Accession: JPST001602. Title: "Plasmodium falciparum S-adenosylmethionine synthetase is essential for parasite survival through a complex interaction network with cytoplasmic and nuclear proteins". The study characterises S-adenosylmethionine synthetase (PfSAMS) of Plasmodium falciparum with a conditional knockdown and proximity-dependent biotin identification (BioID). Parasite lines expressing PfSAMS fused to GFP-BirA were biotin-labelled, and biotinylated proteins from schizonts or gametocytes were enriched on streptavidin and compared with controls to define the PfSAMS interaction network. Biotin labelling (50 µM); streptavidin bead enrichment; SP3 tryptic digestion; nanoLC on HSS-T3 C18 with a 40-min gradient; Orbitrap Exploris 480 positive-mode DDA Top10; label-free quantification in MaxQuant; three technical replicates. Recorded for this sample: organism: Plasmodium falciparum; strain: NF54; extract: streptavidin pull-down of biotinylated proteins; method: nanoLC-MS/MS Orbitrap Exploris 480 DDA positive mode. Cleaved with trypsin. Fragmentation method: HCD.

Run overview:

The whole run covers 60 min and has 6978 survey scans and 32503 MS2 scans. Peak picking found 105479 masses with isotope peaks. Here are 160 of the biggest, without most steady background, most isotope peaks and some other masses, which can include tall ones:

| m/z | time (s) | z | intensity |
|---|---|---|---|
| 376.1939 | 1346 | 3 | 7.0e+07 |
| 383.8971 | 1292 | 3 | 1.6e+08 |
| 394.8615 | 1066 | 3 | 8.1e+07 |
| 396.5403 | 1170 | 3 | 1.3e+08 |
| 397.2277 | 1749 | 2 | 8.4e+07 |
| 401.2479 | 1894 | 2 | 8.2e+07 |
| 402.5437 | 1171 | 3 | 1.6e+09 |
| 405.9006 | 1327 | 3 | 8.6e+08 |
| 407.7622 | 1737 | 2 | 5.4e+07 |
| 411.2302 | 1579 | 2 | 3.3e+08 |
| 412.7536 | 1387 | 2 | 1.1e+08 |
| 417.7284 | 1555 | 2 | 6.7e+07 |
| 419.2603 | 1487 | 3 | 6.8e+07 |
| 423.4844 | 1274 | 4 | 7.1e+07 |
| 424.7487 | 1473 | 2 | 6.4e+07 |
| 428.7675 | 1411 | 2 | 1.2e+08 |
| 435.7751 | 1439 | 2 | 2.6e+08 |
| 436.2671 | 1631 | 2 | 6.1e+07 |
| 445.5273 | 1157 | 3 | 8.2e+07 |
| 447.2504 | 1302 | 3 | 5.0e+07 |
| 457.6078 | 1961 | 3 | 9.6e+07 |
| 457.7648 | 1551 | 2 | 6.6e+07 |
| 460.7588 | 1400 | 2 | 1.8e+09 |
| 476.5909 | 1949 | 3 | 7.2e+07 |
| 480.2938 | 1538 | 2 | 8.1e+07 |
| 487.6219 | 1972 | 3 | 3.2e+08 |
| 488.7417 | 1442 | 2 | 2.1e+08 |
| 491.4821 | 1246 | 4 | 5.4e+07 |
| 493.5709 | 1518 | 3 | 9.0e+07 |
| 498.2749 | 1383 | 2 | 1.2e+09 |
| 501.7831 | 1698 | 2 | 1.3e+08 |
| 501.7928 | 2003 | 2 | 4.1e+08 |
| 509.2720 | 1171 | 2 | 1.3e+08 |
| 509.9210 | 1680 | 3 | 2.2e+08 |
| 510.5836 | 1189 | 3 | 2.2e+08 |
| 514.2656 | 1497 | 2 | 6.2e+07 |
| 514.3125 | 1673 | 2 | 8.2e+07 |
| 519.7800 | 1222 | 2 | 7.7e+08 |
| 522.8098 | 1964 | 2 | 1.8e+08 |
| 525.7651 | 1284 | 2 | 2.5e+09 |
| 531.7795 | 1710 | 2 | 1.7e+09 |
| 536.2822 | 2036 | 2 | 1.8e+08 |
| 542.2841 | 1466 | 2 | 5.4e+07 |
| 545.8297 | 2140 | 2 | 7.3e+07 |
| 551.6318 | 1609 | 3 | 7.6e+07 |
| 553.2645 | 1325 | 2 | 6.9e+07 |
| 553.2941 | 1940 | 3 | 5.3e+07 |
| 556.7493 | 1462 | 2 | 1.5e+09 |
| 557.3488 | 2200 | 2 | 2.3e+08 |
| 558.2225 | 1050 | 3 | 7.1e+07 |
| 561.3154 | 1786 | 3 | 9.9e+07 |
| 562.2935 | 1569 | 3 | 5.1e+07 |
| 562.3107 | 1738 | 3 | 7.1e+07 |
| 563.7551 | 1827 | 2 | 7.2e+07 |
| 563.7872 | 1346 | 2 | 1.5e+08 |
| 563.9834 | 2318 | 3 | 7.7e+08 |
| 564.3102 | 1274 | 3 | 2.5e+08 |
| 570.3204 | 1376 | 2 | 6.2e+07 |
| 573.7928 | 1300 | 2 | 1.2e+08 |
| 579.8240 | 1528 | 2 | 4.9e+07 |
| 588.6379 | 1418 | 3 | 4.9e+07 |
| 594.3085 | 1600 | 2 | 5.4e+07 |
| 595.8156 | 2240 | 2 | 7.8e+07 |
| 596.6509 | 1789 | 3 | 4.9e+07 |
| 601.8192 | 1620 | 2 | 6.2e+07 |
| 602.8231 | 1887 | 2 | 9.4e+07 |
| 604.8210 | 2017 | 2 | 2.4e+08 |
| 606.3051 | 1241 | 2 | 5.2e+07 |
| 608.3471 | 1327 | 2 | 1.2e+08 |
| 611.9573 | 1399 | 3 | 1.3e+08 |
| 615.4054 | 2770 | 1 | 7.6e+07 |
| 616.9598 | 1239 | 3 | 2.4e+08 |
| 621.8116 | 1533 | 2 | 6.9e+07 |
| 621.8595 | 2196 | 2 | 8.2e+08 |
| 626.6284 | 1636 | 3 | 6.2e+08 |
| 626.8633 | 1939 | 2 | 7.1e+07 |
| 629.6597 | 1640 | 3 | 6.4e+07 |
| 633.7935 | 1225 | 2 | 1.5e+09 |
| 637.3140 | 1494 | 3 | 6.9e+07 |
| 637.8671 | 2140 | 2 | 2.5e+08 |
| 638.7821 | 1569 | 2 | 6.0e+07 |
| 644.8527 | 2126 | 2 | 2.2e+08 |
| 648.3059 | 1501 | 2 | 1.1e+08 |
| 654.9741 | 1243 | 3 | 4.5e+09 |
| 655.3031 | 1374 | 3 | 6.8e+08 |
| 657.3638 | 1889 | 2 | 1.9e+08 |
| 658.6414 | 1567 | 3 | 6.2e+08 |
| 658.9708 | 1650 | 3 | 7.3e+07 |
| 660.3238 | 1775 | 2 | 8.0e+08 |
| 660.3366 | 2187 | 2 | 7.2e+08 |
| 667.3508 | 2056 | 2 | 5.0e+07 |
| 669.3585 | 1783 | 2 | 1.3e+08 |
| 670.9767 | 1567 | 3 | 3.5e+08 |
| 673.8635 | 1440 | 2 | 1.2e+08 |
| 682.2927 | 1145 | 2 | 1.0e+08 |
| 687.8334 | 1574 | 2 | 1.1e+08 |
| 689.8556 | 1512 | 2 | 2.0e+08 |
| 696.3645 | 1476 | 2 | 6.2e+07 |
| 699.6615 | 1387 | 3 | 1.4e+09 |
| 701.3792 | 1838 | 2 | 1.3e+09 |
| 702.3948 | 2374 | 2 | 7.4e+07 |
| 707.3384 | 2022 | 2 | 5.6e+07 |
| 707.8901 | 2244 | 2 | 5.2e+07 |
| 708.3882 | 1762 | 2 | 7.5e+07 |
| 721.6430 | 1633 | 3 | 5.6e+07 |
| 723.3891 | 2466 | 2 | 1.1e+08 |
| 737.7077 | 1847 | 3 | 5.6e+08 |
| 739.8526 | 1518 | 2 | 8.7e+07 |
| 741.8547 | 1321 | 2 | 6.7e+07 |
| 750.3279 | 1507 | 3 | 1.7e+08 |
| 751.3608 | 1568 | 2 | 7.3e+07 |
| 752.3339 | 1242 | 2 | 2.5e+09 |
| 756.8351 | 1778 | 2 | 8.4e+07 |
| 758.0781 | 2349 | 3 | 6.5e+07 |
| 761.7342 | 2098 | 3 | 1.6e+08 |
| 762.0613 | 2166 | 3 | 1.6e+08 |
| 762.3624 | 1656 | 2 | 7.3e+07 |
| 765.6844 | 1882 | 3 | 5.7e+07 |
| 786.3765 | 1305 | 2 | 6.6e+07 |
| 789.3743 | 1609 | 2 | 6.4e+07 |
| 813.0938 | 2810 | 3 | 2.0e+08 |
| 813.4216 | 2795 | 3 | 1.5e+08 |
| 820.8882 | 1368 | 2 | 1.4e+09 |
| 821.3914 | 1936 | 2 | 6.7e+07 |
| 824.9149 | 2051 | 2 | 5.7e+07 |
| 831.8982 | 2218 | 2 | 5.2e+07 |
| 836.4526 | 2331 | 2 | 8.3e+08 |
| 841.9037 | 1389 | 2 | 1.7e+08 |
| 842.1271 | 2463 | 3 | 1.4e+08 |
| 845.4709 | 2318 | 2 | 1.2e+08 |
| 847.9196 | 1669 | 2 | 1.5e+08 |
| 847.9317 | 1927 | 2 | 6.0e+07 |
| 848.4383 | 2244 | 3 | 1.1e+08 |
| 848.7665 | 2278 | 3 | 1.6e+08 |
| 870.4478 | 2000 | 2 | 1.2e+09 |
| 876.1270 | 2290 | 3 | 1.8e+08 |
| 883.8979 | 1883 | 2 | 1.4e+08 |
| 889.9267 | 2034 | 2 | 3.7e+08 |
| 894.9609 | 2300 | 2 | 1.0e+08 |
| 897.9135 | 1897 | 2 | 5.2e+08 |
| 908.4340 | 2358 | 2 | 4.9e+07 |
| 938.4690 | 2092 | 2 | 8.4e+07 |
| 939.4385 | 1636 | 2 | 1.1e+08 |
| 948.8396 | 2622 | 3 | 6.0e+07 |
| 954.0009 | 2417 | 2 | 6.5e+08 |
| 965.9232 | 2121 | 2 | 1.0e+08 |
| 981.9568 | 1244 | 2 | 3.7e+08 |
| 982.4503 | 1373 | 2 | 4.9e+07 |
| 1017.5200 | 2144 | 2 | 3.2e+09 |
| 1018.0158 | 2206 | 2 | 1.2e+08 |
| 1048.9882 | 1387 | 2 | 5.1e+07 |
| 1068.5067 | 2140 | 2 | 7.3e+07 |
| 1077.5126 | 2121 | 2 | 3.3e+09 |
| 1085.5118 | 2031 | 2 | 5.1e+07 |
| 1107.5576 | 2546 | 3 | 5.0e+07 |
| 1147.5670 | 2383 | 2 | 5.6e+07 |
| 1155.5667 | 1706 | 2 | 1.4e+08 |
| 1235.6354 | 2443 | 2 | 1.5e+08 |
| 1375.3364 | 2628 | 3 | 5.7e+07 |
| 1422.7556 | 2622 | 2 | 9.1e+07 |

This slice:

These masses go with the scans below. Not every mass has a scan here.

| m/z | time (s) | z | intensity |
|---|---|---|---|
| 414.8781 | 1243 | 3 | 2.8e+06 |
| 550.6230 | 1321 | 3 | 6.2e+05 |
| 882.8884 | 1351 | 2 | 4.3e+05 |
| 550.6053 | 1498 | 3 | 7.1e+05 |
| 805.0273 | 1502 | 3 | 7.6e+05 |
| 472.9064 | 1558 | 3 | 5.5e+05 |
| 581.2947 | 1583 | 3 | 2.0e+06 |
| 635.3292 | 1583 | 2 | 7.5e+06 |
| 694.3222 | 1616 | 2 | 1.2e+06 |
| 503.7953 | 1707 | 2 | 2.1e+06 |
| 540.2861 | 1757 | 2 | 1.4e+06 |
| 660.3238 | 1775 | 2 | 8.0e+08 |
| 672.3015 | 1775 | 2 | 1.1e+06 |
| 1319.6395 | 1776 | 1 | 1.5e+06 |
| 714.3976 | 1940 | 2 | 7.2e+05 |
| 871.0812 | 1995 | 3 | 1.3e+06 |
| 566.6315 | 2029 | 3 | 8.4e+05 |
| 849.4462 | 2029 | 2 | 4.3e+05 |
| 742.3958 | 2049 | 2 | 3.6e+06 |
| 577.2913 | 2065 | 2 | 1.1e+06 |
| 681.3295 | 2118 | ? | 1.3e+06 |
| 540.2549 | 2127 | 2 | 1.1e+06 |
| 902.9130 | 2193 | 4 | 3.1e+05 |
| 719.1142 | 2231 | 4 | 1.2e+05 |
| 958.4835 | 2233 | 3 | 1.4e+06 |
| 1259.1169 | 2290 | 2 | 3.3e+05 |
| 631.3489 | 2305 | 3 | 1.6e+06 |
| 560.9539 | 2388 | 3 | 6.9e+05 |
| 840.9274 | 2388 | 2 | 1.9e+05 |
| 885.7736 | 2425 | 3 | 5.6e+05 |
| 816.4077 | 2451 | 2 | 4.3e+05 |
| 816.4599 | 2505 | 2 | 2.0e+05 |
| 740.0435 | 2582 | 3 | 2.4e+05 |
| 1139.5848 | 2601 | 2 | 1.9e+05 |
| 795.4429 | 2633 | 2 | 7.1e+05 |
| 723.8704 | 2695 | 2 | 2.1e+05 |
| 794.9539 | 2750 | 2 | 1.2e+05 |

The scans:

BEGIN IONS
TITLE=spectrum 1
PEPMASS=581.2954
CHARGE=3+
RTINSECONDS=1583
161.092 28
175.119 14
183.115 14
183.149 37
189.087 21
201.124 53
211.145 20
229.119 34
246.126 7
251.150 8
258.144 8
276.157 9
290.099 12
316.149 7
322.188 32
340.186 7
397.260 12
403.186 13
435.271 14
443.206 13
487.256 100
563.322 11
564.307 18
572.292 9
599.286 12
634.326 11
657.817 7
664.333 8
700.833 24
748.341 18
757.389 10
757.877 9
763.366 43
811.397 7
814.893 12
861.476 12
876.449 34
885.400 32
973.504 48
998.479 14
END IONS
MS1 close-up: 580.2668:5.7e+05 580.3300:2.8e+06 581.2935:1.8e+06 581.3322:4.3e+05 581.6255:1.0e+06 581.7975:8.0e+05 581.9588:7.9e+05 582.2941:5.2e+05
Peptide candidates: {"IDISSDIIHC(cam)NNNVK": "90%"}
Fragment annotation: 748.341 is y6, 885.400 is y7, 443.206 is y7²⁺, 998.479 is y8, 700.833 is y12²⁺, 757.389 is y13²⁺, 814.893 is y14²⁺, 229.119 is b2, 201.124 is a2, 290.099 is internal SSD, 316.149 is internal DIS, 403.186 is internal DISS
Looks chimeric with: STPLEQMVEK [z=2] - 189.087 is b2, 276.157 is y2, 634.326 is y5, 763.366 is y6, 876.449 is y7, 973.504 is y8

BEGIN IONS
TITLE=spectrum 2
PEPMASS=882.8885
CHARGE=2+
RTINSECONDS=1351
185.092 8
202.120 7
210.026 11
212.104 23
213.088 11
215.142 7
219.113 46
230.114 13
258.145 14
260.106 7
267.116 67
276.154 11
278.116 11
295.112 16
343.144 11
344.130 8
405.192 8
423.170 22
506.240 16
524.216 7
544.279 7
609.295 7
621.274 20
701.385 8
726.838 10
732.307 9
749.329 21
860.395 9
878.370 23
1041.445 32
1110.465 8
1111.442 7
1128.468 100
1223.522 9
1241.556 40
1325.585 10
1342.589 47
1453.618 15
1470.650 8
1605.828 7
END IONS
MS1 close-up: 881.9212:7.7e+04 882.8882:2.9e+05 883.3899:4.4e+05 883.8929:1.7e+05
Peptide candidates: {"YMQTLSYEQDTEEK": "99%"}
Fragment annotation: 276.154 is y2, 405.192 is y3, 506.240 is y4, 621.274 is y5, 749.329 is y6, 878.370 is y7, 1041.445 is y8, 1128.468 is y9, 1241.556 is y10, 1342.589 is y11, 1470.650 is y12, 295.112 is b2, 423.170 is b3, 524.216 is b4, 258.145 is y2-H2O, 732.307 is y6-NH3, 1110.465 is y9-H2O, 1111.442 is y9-NH3, 1223.522 is y10-H2O, 1325.585 is y11-NH3, 1453.618 is y12-NH3, 726.838 is y12-H2O²⁺, 267.116 is a2, 202.120 is internal QT-CO, 212.104 is internal QT-H2O, 230.114 is internal QT, 260.106 is internal MQ

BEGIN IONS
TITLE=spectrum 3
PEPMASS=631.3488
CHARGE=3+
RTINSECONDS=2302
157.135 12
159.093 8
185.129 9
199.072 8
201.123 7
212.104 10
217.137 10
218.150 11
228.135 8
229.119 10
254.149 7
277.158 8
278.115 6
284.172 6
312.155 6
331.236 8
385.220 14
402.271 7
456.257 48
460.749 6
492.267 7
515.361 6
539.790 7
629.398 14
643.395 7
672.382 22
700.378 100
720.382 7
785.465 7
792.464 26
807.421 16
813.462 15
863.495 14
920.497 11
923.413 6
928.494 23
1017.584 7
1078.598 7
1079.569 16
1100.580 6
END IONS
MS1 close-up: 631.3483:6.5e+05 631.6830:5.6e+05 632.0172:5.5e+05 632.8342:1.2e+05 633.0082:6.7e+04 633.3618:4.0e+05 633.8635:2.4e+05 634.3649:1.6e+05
Peptide candidates: {"RLDAPFIDTAYNLALAK": "99%"}
Fragment annotation: 218.150 is y2, 331.236 is y3, 402.271 is y4, 515.361 is y5, 629.398 is y6, 792.464 is y7, 863.495 is y8, 1079.569 is y10, 385.220 is b3, 456.257 is b4, 277.158 is b5²⁺, 700.378 is b6, 813.462 is b7, 928.494 is b8, 1100.580 is b10, 201.123 is y2-NH3, 672.382 is a6, 785.465 is a7, 157.135 is internal LA-CO, 185.129 is internal LA, 228.135 is internal NL, 229.119 is internal LD, 278.115 is internal YN

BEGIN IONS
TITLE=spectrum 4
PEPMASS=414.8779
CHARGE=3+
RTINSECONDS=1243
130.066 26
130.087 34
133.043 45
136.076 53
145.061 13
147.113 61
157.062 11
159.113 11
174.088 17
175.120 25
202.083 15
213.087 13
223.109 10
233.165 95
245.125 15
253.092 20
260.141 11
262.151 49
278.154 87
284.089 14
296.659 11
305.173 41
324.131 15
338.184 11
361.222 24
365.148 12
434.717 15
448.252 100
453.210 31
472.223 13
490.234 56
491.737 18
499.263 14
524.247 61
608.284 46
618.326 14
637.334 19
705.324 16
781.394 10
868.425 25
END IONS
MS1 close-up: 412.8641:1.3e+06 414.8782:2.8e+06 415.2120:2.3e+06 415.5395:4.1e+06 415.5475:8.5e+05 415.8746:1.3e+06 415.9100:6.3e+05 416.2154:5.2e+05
Peptide candidates: {"FINSYKPDMK": "99%"}
Fragment annotation: 147.113 is y1, 278.154 is y2, 490.234 is y4, 618.326 is y5, 781.394 is y6, 868.425 is y7, 434.717 is y7²⁺, 491.737 is y8²⁺, 130.087 is y1-NH3, 260.141 is y2-H2O, 472.223 is y4-H2O, 233.165 is a2, 174.088 is internal NS-CO, 202.083 is internal NS, 213.087 is internal PD, 365.148 is internal NSY, 136.076 is imm(Y)
Looks chimeric with: SIHDALC(cam)SVSR [z=3] - 175.120 is y1, 262.151 is y2, 338.184 is b3, 361.222 is y3, 448.252 is y4, 453.210 is b4, 524.247 is b5, 608.284 is y5, 637.334 is b6

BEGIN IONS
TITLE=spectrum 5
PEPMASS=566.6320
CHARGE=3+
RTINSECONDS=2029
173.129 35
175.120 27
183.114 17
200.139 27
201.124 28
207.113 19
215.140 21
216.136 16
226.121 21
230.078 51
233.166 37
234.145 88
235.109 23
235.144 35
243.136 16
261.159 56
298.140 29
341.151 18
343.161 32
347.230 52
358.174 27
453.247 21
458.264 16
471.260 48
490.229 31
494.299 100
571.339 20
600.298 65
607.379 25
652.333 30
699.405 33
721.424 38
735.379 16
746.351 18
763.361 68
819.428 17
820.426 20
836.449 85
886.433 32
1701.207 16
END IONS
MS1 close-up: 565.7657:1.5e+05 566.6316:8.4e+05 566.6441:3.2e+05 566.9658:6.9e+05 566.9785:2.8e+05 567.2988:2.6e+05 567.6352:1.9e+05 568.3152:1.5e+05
Peptide candidates: {"DNKIEYVDNIFLSK": "99%"}
Fragment annotation: 234.145 is y2, 347.230 is y3, 494.299 is y4, 607.379 is y5, 721.424 is y6, 836.449 is y7, 230.078 is b2, 358.174 is b3, 471.260 is b4, 600.298 is b5, 763.361 is b6, 216.136 is y2-H2O, 819.428 is y7-NH3, 341.151 is b3-NH3, 453.247 is b4-H2O, 173.129 is internal LS-CO, 183.114 is internal LS-H2O, 201.124 is internal LS, 215.140 is internal IE-CO, 233.166 is internal IF-CO, 243.136 is internal IE, 261.159 is internal IF, 343.161 is internal DNI, 490.229 is internal DNIF

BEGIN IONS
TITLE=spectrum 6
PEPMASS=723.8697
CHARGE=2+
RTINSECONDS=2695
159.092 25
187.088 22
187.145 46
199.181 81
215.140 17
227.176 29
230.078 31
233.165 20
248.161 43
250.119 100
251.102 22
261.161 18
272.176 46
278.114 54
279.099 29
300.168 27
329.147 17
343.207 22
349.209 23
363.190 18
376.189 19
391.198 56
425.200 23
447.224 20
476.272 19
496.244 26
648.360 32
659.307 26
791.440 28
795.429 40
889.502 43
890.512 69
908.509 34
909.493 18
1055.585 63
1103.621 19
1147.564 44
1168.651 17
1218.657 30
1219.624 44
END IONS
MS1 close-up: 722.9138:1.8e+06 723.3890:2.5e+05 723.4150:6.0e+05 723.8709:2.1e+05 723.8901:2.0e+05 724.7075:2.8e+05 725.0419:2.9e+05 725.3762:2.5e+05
Peptide candidates: {"LWFDLLYAYDK": "90%"}
Fragment annotation: 425.200 is y3, 496.244 is y4, 659.307 is y5, 1147.564 is y9, 300.168 is b2, 272.176 is a2, 159.092 is imm(W)
Looks chimeric with: NYIFIFGEITTK [z=2] - 248.161 is y2, 278.114 is b2, 349.209 is y3, 391.198 is b3, 908.509 is y8, 1168.651 is y10

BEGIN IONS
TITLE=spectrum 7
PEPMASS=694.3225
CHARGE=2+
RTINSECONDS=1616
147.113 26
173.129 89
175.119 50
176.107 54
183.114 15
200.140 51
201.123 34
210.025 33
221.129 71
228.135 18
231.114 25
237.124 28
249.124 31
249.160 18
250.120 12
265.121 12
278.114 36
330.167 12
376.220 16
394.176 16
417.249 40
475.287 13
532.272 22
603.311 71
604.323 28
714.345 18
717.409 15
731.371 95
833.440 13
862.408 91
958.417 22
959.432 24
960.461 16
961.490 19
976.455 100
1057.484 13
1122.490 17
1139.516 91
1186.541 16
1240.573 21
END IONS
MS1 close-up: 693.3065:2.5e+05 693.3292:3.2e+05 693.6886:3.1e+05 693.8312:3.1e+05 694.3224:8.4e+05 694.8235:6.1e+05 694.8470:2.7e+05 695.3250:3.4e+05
Peptide candidates: {"FTYNMQADLER": "99%"}
Fragment annotation: 175.119 is y1, 417.249 is y3, 532.272 is y4, 603.311 is y5, 731.371 is y6, 862.408 is y7, 976.455 is y8, 1139.516 is y9, 1240.573 is y10, 249.124 is b2, 714.345 is y6-NH3, 959.432 is y8-NH3, 1122.490 is y9-NH3, 231.114 is b2-H2O, 394.176 is b3-H2O, 221.129 is a2, 237.124 is internal TY-CO, 250.120 is internal YN-CO, 265.121 is internal TY, 278.114 is internal YN

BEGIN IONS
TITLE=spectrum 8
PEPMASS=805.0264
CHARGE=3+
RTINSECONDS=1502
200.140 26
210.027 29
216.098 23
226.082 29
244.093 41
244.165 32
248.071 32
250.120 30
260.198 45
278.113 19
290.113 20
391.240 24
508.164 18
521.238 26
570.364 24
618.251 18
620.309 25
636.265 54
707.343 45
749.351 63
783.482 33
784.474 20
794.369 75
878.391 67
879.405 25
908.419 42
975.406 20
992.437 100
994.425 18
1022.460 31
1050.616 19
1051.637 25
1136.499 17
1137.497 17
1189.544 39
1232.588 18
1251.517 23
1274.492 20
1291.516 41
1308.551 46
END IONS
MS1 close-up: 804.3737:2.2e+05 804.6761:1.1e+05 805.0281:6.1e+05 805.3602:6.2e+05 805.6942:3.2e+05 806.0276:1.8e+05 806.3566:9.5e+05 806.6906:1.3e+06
Peptide candidates: {"KNYDDIENLGDNNNSSNDMLK": "99%"}
Fragment annotation: 260.198 is y2, 391.240 is y3, 620.309 is y5, 707.343 is y6, 794.369 is y7, 908.419 is y8, 1022.460 is y9, 1136.499 is y10, 1308.551 is y12, 521.238 is b4, 636.265 is b5, 749.351 is b6, 878.391 is b7, 992.437 is b8, 1291.516 is y12-NH3, 618.251 is b5-H2O, 975.406 is b8-NH3, 216.098 is internal EN-CO, 226.082 is internal EN-H2O, 244.093 is internal EN, 250.120 is internal NY-CO, 278.113 is internal NY, 1137.497 is y10 iso1

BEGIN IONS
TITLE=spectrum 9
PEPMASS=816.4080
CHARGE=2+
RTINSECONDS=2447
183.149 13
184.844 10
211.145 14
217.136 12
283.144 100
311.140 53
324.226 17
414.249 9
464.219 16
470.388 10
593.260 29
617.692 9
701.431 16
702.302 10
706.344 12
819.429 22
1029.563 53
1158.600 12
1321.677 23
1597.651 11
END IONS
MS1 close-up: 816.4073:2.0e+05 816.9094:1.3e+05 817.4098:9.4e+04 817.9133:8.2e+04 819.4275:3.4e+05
Peptide candidates: {"YFYEPILIEAMDK": "99%"}
Fragment annotation: 464.219 is y4, 593.260 is y5, 706.344 is y6, 819.429 is y7, 1029.563 is y9, 1158.600 is y10, 1321.677 is y11, 311.140 is b2, 283.144 is a2, 183.149 is internal PI-CO, 211.145 is internal PI, 324.226 is internal PIL

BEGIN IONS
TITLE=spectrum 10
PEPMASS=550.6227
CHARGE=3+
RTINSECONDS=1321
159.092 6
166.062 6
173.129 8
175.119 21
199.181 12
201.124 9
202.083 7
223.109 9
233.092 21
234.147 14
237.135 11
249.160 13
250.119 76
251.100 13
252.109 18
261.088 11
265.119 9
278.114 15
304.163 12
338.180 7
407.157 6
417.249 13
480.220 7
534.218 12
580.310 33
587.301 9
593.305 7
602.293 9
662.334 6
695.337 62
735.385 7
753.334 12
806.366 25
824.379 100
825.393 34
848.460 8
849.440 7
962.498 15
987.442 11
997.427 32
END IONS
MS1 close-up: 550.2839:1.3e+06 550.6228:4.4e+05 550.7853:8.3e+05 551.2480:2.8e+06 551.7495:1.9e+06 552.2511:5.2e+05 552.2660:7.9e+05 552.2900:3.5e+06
Peptide candidates: {"YSLLAQENDKNNIK": "60%", "anything else": "40%"}
Fragment annotation: 587.301 is y10²⁺, 251.100 is b2, 735.385 is y13-NH3²⁺, 233.092 is b2-H2O, 223.109 is a2
Looks chimeric with: NYEDYIER [z=2] - 175.119 is y1, 278.114 is b2, 304.163 is y2, 407.157 is b3, 417.249 is y3, 580.310 is y4, 695.337 is y5, 824.379 is y6, 987.442 is y7

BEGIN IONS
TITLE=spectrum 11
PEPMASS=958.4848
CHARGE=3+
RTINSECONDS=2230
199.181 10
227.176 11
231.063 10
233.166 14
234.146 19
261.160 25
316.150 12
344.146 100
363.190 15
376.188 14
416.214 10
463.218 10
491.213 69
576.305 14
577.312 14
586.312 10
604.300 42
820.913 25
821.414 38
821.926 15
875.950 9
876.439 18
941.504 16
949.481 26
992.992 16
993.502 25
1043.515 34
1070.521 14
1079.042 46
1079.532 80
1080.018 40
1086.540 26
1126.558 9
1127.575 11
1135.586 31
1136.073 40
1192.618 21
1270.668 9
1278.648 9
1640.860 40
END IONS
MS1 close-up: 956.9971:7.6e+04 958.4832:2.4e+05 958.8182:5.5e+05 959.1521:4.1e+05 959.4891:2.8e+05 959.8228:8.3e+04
Peptide candidates: {"DDLFLIATSEQPLC(cam)ALHKDETIESK": "99%"}
Fragment annotation: 234.146 is y2, 363.190 is y3, 577.312 is y5, 949.481 is y8, 1086.540 is y9, 1270.668 is y11, 1640.860 is y14, 820.913 is y14²⁺, 992.992 is y17²⁺, 1043.515 is y18²⁺, 1079.042 is y19²⁺, 1135.586 is y20²⁺, 231.063 is b2, 344.146 is b3, 491.213 is b4, 604.300 is b5, 875.950 is y15-H2O²⁺, 876.439 is y15-NH3²⁺, 1070.521 is y19-NH3²⁺, 1126.558 is y20-H2O²⁺, 316.150 is a3, 463.218 is a4, 576.305 is a5, 199.181 is internal LI-CO, 227.176 is internal LI, 233.166 is internal LF-CO, 261.160 is internal LF, 376.188 is internal DLF, 821.414 is y14²⁺ iso1, 993.502 is y17²⁺ iso1

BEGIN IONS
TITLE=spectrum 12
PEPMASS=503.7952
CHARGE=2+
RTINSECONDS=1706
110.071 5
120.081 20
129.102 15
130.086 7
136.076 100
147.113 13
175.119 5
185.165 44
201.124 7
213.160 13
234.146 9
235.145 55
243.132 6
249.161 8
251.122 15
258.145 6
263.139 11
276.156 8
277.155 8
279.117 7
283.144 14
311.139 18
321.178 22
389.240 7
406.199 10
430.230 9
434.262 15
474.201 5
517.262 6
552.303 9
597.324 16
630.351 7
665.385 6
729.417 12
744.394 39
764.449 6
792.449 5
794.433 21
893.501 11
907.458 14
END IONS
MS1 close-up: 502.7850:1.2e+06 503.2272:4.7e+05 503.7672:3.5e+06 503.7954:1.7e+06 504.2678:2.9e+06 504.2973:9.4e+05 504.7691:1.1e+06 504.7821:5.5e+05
Peptide candidates: {"IVELYIEK": "99%"}
Fragment annotation: 147.113 is y1, 276.156 is y2, 389.240 is y3, 552.303 is y4, 665.385 is y5, 794.433 is y6, 893.501 is y7, 213.160 is b2, 129.102 is y1-H2O, 130.086 is y1-NH3, 258.145 is y2-H2O, 185.165 is a2, 249.161 is internal LY-CO, 277.155 is internal LY, 406.199 is internal ELY, 136.076 is imm(Y)
Looks chimeric with: VYFYLSSK [z=2] - 234.146 is y2, 263.139 is b2, 321.178 is y3, 434.262 is y4, 597.324 is y5, 744.394 is y6, 907.458 is y7

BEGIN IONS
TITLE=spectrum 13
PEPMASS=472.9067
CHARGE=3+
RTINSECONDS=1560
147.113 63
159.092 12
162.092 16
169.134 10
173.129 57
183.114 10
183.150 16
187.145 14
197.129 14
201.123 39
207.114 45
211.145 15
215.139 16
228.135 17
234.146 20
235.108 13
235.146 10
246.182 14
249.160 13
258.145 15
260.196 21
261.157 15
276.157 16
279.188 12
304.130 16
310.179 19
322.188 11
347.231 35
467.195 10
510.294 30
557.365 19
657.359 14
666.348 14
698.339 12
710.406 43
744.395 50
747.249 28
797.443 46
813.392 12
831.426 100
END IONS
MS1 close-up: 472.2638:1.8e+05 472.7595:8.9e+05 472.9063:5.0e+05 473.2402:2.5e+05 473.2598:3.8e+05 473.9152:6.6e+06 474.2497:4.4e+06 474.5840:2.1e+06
Peptide candidates: {"SEYHDDIPIISK": "90%"}
Fragment annotation: 147.113 is y1, 234.146 is y2, 347.231 is y3, 557.365 is y5, 279.188 is y5²⁺, 747.249 is b6

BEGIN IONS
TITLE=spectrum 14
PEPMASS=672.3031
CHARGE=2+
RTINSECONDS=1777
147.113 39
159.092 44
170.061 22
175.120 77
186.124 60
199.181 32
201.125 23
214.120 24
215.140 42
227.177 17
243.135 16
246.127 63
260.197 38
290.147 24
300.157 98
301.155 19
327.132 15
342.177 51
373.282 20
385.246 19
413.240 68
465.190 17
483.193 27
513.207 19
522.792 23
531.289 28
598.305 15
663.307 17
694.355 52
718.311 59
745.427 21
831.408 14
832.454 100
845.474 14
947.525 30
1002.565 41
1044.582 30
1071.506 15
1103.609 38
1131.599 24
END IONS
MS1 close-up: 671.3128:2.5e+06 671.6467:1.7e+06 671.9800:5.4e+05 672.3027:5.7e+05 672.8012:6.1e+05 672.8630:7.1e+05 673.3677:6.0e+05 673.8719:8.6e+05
Peptide candidates: no peptide assigned

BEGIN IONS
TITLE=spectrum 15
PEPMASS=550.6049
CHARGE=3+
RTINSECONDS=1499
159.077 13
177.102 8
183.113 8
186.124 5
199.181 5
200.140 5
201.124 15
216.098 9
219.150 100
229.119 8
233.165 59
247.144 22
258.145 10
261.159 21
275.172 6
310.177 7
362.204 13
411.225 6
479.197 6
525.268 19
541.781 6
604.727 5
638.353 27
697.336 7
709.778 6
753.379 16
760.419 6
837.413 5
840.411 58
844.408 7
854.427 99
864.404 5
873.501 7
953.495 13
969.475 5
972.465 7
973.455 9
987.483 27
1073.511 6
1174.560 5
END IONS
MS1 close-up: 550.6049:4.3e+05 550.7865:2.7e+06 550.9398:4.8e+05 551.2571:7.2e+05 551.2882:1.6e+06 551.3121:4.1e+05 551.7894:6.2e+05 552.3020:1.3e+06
Peptide candidates: {"SAGFLTTDQMNSHIK": "90%"}
Fragment annotation: 972.465 is y8, 1073.511 is y9, 1174.560 is y10, 159.077 is b2, 216.098 is b3, 840.411 is y7-NH3

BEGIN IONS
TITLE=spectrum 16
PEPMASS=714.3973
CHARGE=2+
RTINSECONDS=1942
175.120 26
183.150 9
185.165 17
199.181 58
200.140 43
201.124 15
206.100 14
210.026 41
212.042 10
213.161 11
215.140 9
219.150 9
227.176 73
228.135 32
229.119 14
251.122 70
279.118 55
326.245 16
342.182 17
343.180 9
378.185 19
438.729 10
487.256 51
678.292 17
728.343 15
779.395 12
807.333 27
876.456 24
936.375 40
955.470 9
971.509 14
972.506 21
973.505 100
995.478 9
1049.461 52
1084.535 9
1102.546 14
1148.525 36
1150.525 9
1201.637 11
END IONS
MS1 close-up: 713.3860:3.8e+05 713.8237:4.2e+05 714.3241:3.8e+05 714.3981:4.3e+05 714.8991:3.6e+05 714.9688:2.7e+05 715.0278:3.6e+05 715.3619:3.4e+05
Peptide candidates: {"ILVEPPSVDMTVK": "90%"}
Fragment annotation: 779.395 is y7, 876.456 is y8, 438.729 is y8²⁺, 973.505 is y9, 487.256 is y9²⁺, 1102.546 is y10, 227.176 is b2, 326.245 is b3, 1084.535 is y10-H2O, 199.181 is a2

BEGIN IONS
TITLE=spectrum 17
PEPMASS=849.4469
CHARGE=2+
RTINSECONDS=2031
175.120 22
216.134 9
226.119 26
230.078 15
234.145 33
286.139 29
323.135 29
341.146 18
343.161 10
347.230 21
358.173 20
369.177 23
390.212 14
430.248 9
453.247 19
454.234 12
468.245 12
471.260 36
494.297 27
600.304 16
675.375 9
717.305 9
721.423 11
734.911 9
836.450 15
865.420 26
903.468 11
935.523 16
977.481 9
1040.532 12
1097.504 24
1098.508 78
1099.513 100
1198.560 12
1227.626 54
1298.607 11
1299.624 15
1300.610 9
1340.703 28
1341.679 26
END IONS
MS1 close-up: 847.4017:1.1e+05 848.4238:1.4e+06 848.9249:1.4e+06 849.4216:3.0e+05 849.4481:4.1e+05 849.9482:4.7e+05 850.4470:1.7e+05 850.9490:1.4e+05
The same neutral mass as scan 5, in a different charge state and at about the same time. Recurring here: that scan's b3, b4, b5, y2, y3, y4, y6 and y7.
Peptide candidates: {"DNKIEYVDNIFLSK": "99%"}
Fragment annotation: 234.145 is y2, 347.230 is y3, 494.297 is y4, 721.423 is y6, 836.450 is y7, 935.523 is y8, 1227.626 is y10, 1340.703 is y11, 734.911 is y12²⁺, 230.078 is b2, 358.173 is b3, 471.260 is b4, 600.304 is b5, 216.134 is y2-H2O, 341.146 is b3-NH3, 453.247 is b4-H2O, 454.234 is b4-NH3, 343.161 is internal DNI

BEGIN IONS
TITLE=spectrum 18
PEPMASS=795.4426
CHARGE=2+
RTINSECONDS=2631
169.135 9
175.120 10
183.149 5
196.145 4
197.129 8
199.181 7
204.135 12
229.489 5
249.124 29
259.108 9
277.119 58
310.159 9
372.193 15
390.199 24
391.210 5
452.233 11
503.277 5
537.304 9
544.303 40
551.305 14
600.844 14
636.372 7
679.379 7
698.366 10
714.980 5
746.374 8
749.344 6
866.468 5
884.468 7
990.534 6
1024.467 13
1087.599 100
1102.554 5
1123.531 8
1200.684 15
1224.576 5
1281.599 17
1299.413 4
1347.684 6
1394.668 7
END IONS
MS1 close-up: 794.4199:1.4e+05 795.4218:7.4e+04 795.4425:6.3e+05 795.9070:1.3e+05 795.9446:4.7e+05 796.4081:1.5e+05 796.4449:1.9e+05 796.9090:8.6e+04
Peptide candidates: {"EFLLPK(bio)VFSVGK": "90%"}
Fragment annotation: 204.135 is y2, 537.304 is y5, 636.372 is y6, 1087.599 is y8, 544.303 is y8²⁺, 1200.684 is y9, 600.844 is y9²⁺, 277.119 is b2, 390.199 is b3, 259.108 is b2-H2O, 372.193 is b3-H2O, 249.124 is a2, 452.233 is internal PK(bio), 551.305 is internal PK(bio)V, 698.366 is internal PK(bio)VF, 884.468 is internal PK(bio)VFSV

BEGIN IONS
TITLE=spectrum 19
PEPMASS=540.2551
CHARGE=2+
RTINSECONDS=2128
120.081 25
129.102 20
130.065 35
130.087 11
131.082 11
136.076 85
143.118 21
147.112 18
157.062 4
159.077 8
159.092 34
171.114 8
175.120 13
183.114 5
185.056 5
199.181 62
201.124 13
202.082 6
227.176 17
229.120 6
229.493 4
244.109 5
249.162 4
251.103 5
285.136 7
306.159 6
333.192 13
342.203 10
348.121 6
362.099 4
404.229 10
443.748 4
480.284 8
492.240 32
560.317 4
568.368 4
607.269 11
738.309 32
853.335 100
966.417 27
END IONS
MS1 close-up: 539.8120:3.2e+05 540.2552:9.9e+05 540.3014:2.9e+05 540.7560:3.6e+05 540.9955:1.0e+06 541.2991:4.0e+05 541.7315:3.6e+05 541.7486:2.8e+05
Peptide candidates: {"LLDMDWMR": "99%"}
Fragment annotation: 175.120 is y1, 306.159 is y2, 492.240 is y3, 607.269 is y4, 738.309 is y5, 853.335 is y6, 966.417 is y7, 227.176 is b2, 342.203 is b3, 199.181 is a2, 201.124 is internal LD-CO, 229.120 is internal LD, 159.092 is imm(W)

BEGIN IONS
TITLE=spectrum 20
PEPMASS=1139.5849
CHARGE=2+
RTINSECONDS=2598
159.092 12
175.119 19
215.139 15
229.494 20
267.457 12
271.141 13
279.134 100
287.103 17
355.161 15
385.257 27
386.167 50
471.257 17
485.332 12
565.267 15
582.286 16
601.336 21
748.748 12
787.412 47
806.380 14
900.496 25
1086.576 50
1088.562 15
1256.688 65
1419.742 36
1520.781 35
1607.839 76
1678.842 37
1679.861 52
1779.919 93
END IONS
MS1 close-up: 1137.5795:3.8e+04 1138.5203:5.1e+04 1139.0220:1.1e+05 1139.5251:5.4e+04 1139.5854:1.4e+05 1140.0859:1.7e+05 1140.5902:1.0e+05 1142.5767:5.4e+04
Peptide candidates: {"VGNDITASTYGIWIWSEPIR": "99%"}
Fragment annotation: 175.119 is y1, 385.257 is y3, 601.336 is y5, 787.412 is y6, 900.496 is y7, 1086.576 is y8, 1256.688 is y10, 1419.742 is y11, 1520.781 is y12, 1607.839 is y13, 1678.842 is y14, 1779.919 is y15, 271.141 is b3, 386.167 is b4, 582.286 is b6-H2O, 215.139 is internal IT, 159.092 is imm(W)

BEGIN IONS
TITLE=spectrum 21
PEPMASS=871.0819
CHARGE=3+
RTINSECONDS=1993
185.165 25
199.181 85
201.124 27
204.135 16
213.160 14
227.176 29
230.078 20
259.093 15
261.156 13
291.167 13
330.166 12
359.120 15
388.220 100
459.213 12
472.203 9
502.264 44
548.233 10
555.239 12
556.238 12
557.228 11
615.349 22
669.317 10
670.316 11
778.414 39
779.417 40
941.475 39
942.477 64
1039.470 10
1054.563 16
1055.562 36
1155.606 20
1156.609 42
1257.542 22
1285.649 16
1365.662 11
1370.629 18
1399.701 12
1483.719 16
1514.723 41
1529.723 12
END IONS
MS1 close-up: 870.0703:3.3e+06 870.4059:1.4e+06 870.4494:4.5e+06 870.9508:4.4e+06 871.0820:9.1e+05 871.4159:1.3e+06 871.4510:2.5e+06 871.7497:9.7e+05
Peptide candidates: {"SIEEIDNNNVIISMSEFKGDDNK": "90%"}
Fragment annotation: 261.156 is y2, 548.233 is y5, 1039.470 is y9, 1257.542 is y11, 1370.629 is y12, 1483.719 is y13, 201.124 is b2, 330.166 is b3, 459.213 is b4, 669.317 is b6-H2O

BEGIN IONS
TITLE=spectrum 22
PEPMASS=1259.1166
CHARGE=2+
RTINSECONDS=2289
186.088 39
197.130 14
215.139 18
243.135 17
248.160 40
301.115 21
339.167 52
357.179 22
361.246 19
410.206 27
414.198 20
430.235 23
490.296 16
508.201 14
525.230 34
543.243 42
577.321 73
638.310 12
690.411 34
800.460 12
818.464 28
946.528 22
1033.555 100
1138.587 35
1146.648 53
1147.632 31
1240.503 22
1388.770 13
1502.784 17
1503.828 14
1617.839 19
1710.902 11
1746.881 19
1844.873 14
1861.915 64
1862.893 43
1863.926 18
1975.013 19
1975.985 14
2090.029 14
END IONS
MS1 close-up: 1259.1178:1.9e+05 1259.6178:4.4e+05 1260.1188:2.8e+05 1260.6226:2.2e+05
Peptide candidates: {"ELNADIDEDNELLSQQLSEITK": "99%"}
Fragment annotation: 248.160 is y2, 361.246 is y3, 490.296 is y4, 577.321 is y5, 690.411 is y6, 818.464 is y7, 946.528 is y8, 1033.555 is y9, 1146.648 is y10, 1388.770 is y12, 1617.839 is y14, 1746.881 is y15, 1861.915 is y16, 1975.013 is y17, 2090.029 is y18, 243.135 is b2, 357.179 is b3, 543.243 is b5, 800.460 is y7-H2O, 1844.873 is y16-NH3, 339.167 is b3-H2O, 410.206 is b4-H2O, 525.230 is b5-H2O, 638.310 is b6-H2O, 1240.503 is b11-H2O, 215.139 is a2, 186.088 is internal NA, 301.115 is internal NAD, 414.198 is internal LNAD

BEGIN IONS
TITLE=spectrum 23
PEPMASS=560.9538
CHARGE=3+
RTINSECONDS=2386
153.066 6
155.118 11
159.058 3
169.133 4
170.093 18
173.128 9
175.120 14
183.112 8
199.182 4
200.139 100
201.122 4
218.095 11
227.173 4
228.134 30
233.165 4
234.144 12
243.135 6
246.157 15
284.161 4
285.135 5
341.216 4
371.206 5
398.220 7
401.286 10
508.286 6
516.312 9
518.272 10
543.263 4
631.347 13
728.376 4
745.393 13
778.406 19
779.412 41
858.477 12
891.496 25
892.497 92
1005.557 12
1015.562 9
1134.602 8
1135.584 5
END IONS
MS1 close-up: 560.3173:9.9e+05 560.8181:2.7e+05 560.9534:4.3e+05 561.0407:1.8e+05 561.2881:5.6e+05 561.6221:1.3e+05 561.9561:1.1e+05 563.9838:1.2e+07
Peptide candidates: {"NMTSLEFLNIFHSK": "99%"}
Fragment annotation: 234.144 is y2, 371.206 is y3, 518.272 is y4, 631.347 is y5, 745.393 is y6, 858.477 is y7, 1005.557 is y8, 1134.602 is y9, 728.376 is y6-NH3, 218.095 is a2
Looks chimeric with: NILFDDLLR [z=2] - 175.120 is y1, 228.134 is b2, 341.216 is b3, 401.286 is y3, 516.312 is y4, 778.406 is y6, 891.496 is y7

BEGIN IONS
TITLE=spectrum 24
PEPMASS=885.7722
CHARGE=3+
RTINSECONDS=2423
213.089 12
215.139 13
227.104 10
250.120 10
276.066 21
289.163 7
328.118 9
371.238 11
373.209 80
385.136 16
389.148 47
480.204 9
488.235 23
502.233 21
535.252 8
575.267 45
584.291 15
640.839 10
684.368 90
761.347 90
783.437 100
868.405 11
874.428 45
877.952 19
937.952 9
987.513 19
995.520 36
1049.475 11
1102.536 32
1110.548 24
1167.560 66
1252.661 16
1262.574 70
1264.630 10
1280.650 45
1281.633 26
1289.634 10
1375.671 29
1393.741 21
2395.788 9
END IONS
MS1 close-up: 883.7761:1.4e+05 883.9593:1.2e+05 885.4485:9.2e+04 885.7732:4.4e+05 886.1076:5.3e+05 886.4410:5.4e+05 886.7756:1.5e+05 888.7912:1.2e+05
Peptide candidates: {"ITRPTDVPDN(deam)GLLC(cam)DLLWSDPEK": "99%"}
Fragment annotation: 373.209 is y3, 488.235 is y4, 575.267 is y5, 761.347 is y6, 874.428 is y7, 987.513 is y8, 1102.536 is y9, 1262.574 is y10, 1375.671 is y11, 215.139 is b2, 371.238 is b3, 684.368 is b6, 783.437 is b7, 995.520 is b9, 1110.548 is b10, 1167.560 is b11, 584.291 is b11²⁺, 1280.650 is b12, 640.839 is b12²⁺, 1393.741 is b13, 1252.661 is a12, 213.089 is internal PD, 227.104 is internal PE, 276.066 is internal C(cam)D, 385.136 is internal PDN(deam)G, 389.148 is internal LC(cam)D, 502.233 is internal LLC(cam)D

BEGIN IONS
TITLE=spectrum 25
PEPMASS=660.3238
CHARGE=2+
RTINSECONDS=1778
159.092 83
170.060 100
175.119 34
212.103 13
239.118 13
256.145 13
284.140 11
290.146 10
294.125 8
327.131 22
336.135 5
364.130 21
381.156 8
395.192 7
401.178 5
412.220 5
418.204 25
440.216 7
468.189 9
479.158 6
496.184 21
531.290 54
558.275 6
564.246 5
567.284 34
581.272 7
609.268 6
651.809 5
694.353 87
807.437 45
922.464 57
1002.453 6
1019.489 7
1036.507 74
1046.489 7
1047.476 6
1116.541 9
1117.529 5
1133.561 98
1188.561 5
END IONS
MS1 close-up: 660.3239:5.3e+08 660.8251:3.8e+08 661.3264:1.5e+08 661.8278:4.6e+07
Peptide candidates: {"WPNDLYLQDR": "99%"}
Fragment annotation: 175.119 is y1, 290.146 is y2, 418.204 is y3, 531.290 is y4, 694.353 is y5, 807.437 is y6, 922.464 is y7, 1036.507 is y8, 1133.561 is y9, 567.284 is y9²⁺, 284.140 is b2, 401.178 is y3-NH3, 1019.489 is y8-NH3, 1116.541 is y9-NH3, 558.275 is y9-H2O²⁺, 381.156 is b3-NH3, 496.184 is b4-NH3, 609.268 is b5-NH3, 256.145 is a2, 651.809 is precursor-NH3²⁺, 212.103 is internal PN, 327.131 is internal PND, 440.216 is internal PNDL, 159.092 is imm(W)

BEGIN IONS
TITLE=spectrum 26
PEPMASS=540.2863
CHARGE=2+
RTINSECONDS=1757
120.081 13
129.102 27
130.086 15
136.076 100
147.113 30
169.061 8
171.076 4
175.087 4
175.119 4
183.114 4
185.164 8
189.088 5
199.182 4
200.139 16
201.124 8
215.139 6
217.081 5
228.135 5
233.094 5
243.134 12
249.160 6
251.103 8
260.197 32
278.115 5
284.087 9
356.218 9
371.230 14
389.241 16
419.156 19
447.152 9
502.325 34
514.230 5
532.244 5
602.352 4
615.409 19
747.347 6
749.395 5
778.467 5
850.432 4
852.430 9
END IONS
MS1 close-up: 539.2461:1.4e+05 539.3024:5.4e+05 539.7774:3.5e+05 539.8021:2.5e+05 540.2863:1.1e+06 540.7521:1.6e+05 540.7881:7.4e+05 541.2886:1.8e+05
Peptide candidates: {"EGDYIIEIK": "99%"}
Fragment annotation: 147.113 is y1, 260.197 is y2, 389.241 is y3, 502.325 is y4, 615.409 is y5, 778.467 is y6, 129.102 is y1-H2O, 130.086 is y1-NH3, 371.230 is y3-H2O, 169.061 is b2-H2O, 284.087 is b3-H2O, 447.152 is b4-H2O, 215.139 is internal IE-CO, 243.134 is internal IE, 356.218 is internal IIE, 136.076 is imm(Y)

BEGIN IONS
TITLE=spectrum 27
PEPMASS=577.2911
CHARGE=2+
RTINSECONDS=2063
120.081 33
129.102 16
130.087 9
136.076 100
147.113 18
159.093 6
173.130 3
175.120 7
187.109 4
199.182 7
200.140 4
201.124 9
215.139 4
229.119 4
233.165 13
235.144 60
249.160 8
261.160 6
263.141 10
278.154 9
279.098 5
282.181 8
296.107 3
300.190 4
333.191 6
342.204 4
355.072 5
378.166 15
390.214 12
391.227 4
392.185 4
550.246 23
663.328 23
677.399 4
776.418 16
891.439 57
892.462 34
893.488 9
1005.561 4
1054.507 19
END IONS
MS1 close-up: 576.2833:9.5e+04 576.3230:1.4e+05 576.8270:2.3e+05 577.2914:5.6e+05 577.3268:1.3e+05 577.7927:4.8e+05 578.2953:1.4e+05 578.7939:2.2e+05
Peptide candidates: {"VYDILC(cam)GWK": "99%"}
Fragment annotation: 147.113 is y1, 333.191 is y2, 390.214 is y3, 550.246 is y4, 663.328 is y5, 776.418 is y6, 891.439 is y7, 1054.507 is y8, 263.141 is b2, 378.166 is b3, 129.102 is y1-H2O, 130.087 is y1-NH3, 235.144 is a2, 201.124 is internal DI-CO, 229.119 is internal DI, 279.098 is internal YD, 342.204 is internal DIL, 392.185 is internal YDI, 136.076 is imm(Y), 159.093 is imm(W)

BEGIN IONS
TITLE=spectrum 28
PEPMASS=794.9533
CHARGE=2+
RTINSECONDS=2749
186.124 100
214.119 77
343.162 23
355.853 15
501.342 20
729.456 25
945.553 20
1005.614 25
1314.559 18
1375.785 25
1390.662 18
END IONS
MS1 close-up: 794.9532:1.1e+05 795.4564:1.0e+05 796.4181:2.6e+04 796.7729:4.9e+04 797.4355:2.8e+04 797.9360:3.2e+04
Peptide candidates: {"NVELQYIIDILQK": "90%"}
Fragment annotation: 501.342 is y4, 729.456 is y6, 1375.785 is y11, 214.119 is b2, 343.162 is b3, 186.124 is a2

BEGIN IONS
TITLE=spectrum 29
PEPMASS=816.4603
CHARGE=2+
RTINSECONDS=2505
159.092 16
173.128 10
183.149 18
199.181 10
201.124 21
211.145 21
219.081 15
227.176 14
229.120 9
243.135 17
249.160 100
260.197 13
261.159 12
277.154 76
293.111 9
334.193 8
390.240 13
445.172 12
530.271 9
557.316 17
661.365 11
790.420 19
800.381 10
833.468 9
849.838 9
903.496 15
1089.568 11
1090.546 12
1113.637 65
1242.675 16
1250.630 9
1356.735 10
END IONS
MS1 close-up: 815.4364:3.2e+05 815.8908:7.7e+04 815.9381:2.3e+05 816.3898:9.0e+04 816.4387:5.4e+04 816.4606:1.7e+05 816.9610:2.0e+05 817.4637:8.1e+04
Peptide candidates: {"YIIEPIIENTWLK": "99%"}
Fragment annotation: 260.197 is y2, 661.365 is y5, 790.420 is y6, 903.496 is y7, 1113.637 is y9, 557.316 is y9²⁺, 1242.675 is y10, 277.154 is b2, 390.240 is b3, 249.160 is a2, 183.149 is internal PI-CO, 199.181 is internal II-CO, 211.145 is internal PI, 227.176 is internal II, 243.135 is internal IE, 159.092 is imm(W)

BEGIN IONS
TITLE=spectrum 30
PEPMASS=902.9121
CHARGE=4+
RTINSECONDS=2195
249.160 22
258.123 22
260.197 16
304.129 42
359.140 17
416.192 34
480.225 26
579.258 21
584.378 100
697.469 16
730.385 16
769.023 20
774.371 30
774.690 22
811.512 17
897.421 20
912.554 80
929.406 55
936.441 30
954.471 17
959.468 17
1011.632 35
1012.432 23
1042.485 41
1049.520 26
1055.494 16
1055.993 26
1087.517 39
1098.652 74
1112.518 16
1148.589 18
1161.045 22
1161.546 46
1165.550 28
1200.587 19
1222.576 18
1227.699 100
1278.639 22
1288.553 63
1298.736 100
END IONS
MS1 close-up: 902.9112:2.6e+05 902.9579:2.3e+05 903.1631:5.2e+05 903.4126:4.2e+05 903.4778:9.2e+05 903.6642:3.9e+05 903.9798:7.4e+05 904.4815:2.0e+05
Peptide candidates: {"IYDIHDGDIMDPNSDDDIINHIQNDIVNNDR": "90%"}
Fragment annotation: 730.385 is y6, 959.468 is y8, 480.225 is y8²⁺, 1087.517 is y9, 1200.587 is y10, 954.471 is y16²⁺, 1055.494 is y18²⁺, 1112.518 is y19²⁺, 1161.045 is y20²⁺, 774.371 is y20³⁺, 929.406 is b8, 1042.485 is b9, 1288.553 is b11, 249.160 is a2, 1055.993 is y18²⁺ iso1, 1161.546 is y20²⁺ iso1
Looks chimeric with: YSAWAESVTNLPQVIK [z=2] - 260.197 is y2, 579.258 is b5, 584.378 is y5, 912.554 is y8, 1098.652 is y10, 1222.576 is b11, 1227.699 is y11, 1298.736 is y12

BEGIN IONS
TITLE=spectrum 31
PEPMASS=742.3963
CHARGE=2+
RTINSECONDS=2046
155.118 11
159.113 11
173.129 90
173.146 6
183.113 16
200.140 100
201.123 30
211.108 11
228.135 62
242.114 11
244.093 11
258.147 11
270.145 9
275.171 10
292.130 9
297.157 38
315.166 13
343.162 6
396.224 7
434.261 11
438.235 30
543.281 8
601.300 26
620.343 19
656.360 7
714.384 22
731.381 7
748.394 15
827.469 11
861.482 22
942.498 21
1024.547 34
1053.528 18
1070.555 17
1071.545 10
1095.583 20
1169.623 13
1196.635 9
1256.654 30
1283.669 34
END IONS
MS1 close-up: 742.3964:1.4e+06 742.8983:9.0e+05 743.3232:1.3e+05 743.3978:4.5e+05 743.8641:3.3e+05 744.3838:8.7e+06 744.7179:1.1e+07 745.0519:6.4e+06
Peptide candidates: {"SISTAYLQWSSLK": "99%"}
Fragment annotation: 434.261 is y4, 620.343 is y5, 748.394 is y6, 861.482 is y7, 1024.547 is y8, 1095.583 is y9, 1196.635 is y10, 1283.669 is y11, 201.123 is b2, 183.113 is b2-H2O, 270.145 is b3-H2O, 173.129 is a2
Looks chimeric with: NLSVQDILYYQK [z=2] - 228.135 is b2, 275.171 is y2, 315.166 is b3, 438.235 is y3, 601.300 is y4, 714.384 is y5, 827.469 is y6, 942.498 is y7, 1070.555 is y8, 1169.623 is y9, 1256.654 is y10

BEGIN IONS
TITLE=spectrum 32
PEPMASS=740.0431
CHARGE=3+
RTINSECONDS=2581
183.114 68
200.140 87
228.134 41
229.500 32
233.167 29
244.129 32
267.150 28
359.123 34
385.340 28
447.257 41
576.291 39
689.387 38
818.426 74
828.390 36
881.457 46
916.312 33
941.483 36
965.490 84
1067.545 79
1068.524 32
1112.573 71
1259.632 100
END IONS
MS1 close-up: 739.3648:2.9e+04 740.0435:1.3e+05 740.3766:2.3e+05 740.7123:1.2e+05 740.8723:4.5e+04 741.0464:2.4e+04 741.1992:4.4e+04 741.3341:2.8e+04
Peptide candidates: {"QVLFDENIFFFEIEGDKK": "90%"}
Fragment annotation: 447.257 is y4, 576.291 is y5, 689.387 is y6, 818.426 is y7, 965.490 is y8, 1112.573 is y9, 1259.632 is y10, 228.134 is b2, 828.390 is b7-H2O, 941.483 is b8-H2O, 200.140 is a2, 244.129 is internal DK, 359.123 is internal DEN

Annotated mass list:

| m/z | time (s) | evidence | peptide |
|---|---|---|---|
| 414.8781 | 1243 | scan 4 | FINSYKPDMK |
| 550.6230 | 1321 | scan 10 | YSLLAQENDKNNIK (uncertain) |
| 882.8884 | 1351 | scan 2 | YMQTLSYEQDTEEK |
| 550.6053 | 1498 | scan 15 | SAGFLTTDQMNSHIK |
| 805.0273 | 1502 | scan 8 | KNYDDIENLGDNNNSSNDMLK |
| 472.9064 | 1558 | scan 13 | SEYHDDIPIISK |
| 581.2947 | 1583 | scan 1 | IDISSDIIHC(cam)NNNVK |
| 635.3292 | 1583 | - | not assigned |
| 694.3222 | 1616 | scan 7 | FTYNMQADLER |
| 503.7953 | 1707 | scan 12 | IVELYIEK |
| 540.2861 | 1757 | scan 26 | EGDYIIEIK |
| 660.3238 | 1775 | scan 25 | WPNDLYLQDR |
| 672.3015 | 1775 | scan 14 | not assigned |
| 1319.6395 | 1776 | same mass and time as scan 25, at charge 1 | WPNDLYLQDR |
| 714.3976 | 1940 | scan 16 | ILVEPPSVDMTVK |
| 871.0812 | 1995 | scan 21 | SIEEIDNNNVIISMSEFKGDDNK |
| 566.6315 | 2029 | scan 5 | DNKIEYVDNIFLSK |
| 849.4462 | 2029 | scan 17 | DNKIEYVDNIFLSK |
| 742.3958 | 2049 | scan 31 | SISTAYLQWSSLK |
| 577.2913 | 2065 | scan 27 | VYDILC(cam)GWK |
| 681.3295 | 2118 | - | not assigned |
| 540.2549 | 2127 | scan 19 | LLDMDWMR |
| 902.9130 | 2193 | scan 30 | IYDIHDGDIMDPNSDDDIINHIQNDIVNNDR |
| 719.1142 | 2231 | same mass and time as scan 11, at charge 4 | DDLFLIATSEQPLC(cam)ALHKDETIESK |
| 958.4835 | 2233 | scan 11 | DDLFLIATSEQPLC(cam)ALHKDETIESK |
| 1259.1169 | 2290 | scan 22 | ELNADIDEDNELLSQQLSEITK |
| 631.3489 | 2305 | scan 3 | RLDAPFIDTAYNLALAK |
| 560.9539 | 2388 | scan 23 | NMTSLEFLNIFHSK |
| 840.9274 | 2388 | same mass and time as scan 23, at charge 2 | NMTSLEFLNIFHSK |
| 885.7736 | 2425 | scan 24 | ITRPTDVPDN(deam)GLLC(cam)DLLWSDPEK |
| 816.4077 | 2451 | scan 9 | YFYEPILIEAMDK |
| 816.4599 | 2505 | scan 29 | YIIEPIIENTWLK |
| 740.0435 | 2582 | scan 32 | QVLFDENIFFFEIEGDKK |
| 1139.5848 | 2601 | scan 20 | VGNDITASTYGIWIWSEPIR |
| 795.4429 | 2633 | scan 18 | EFLLPK(bio)VFSVGK |
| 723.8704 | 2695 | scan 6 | LWFDLLYAYDK |
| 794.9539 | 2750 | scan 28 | NVELQYIIDILQK |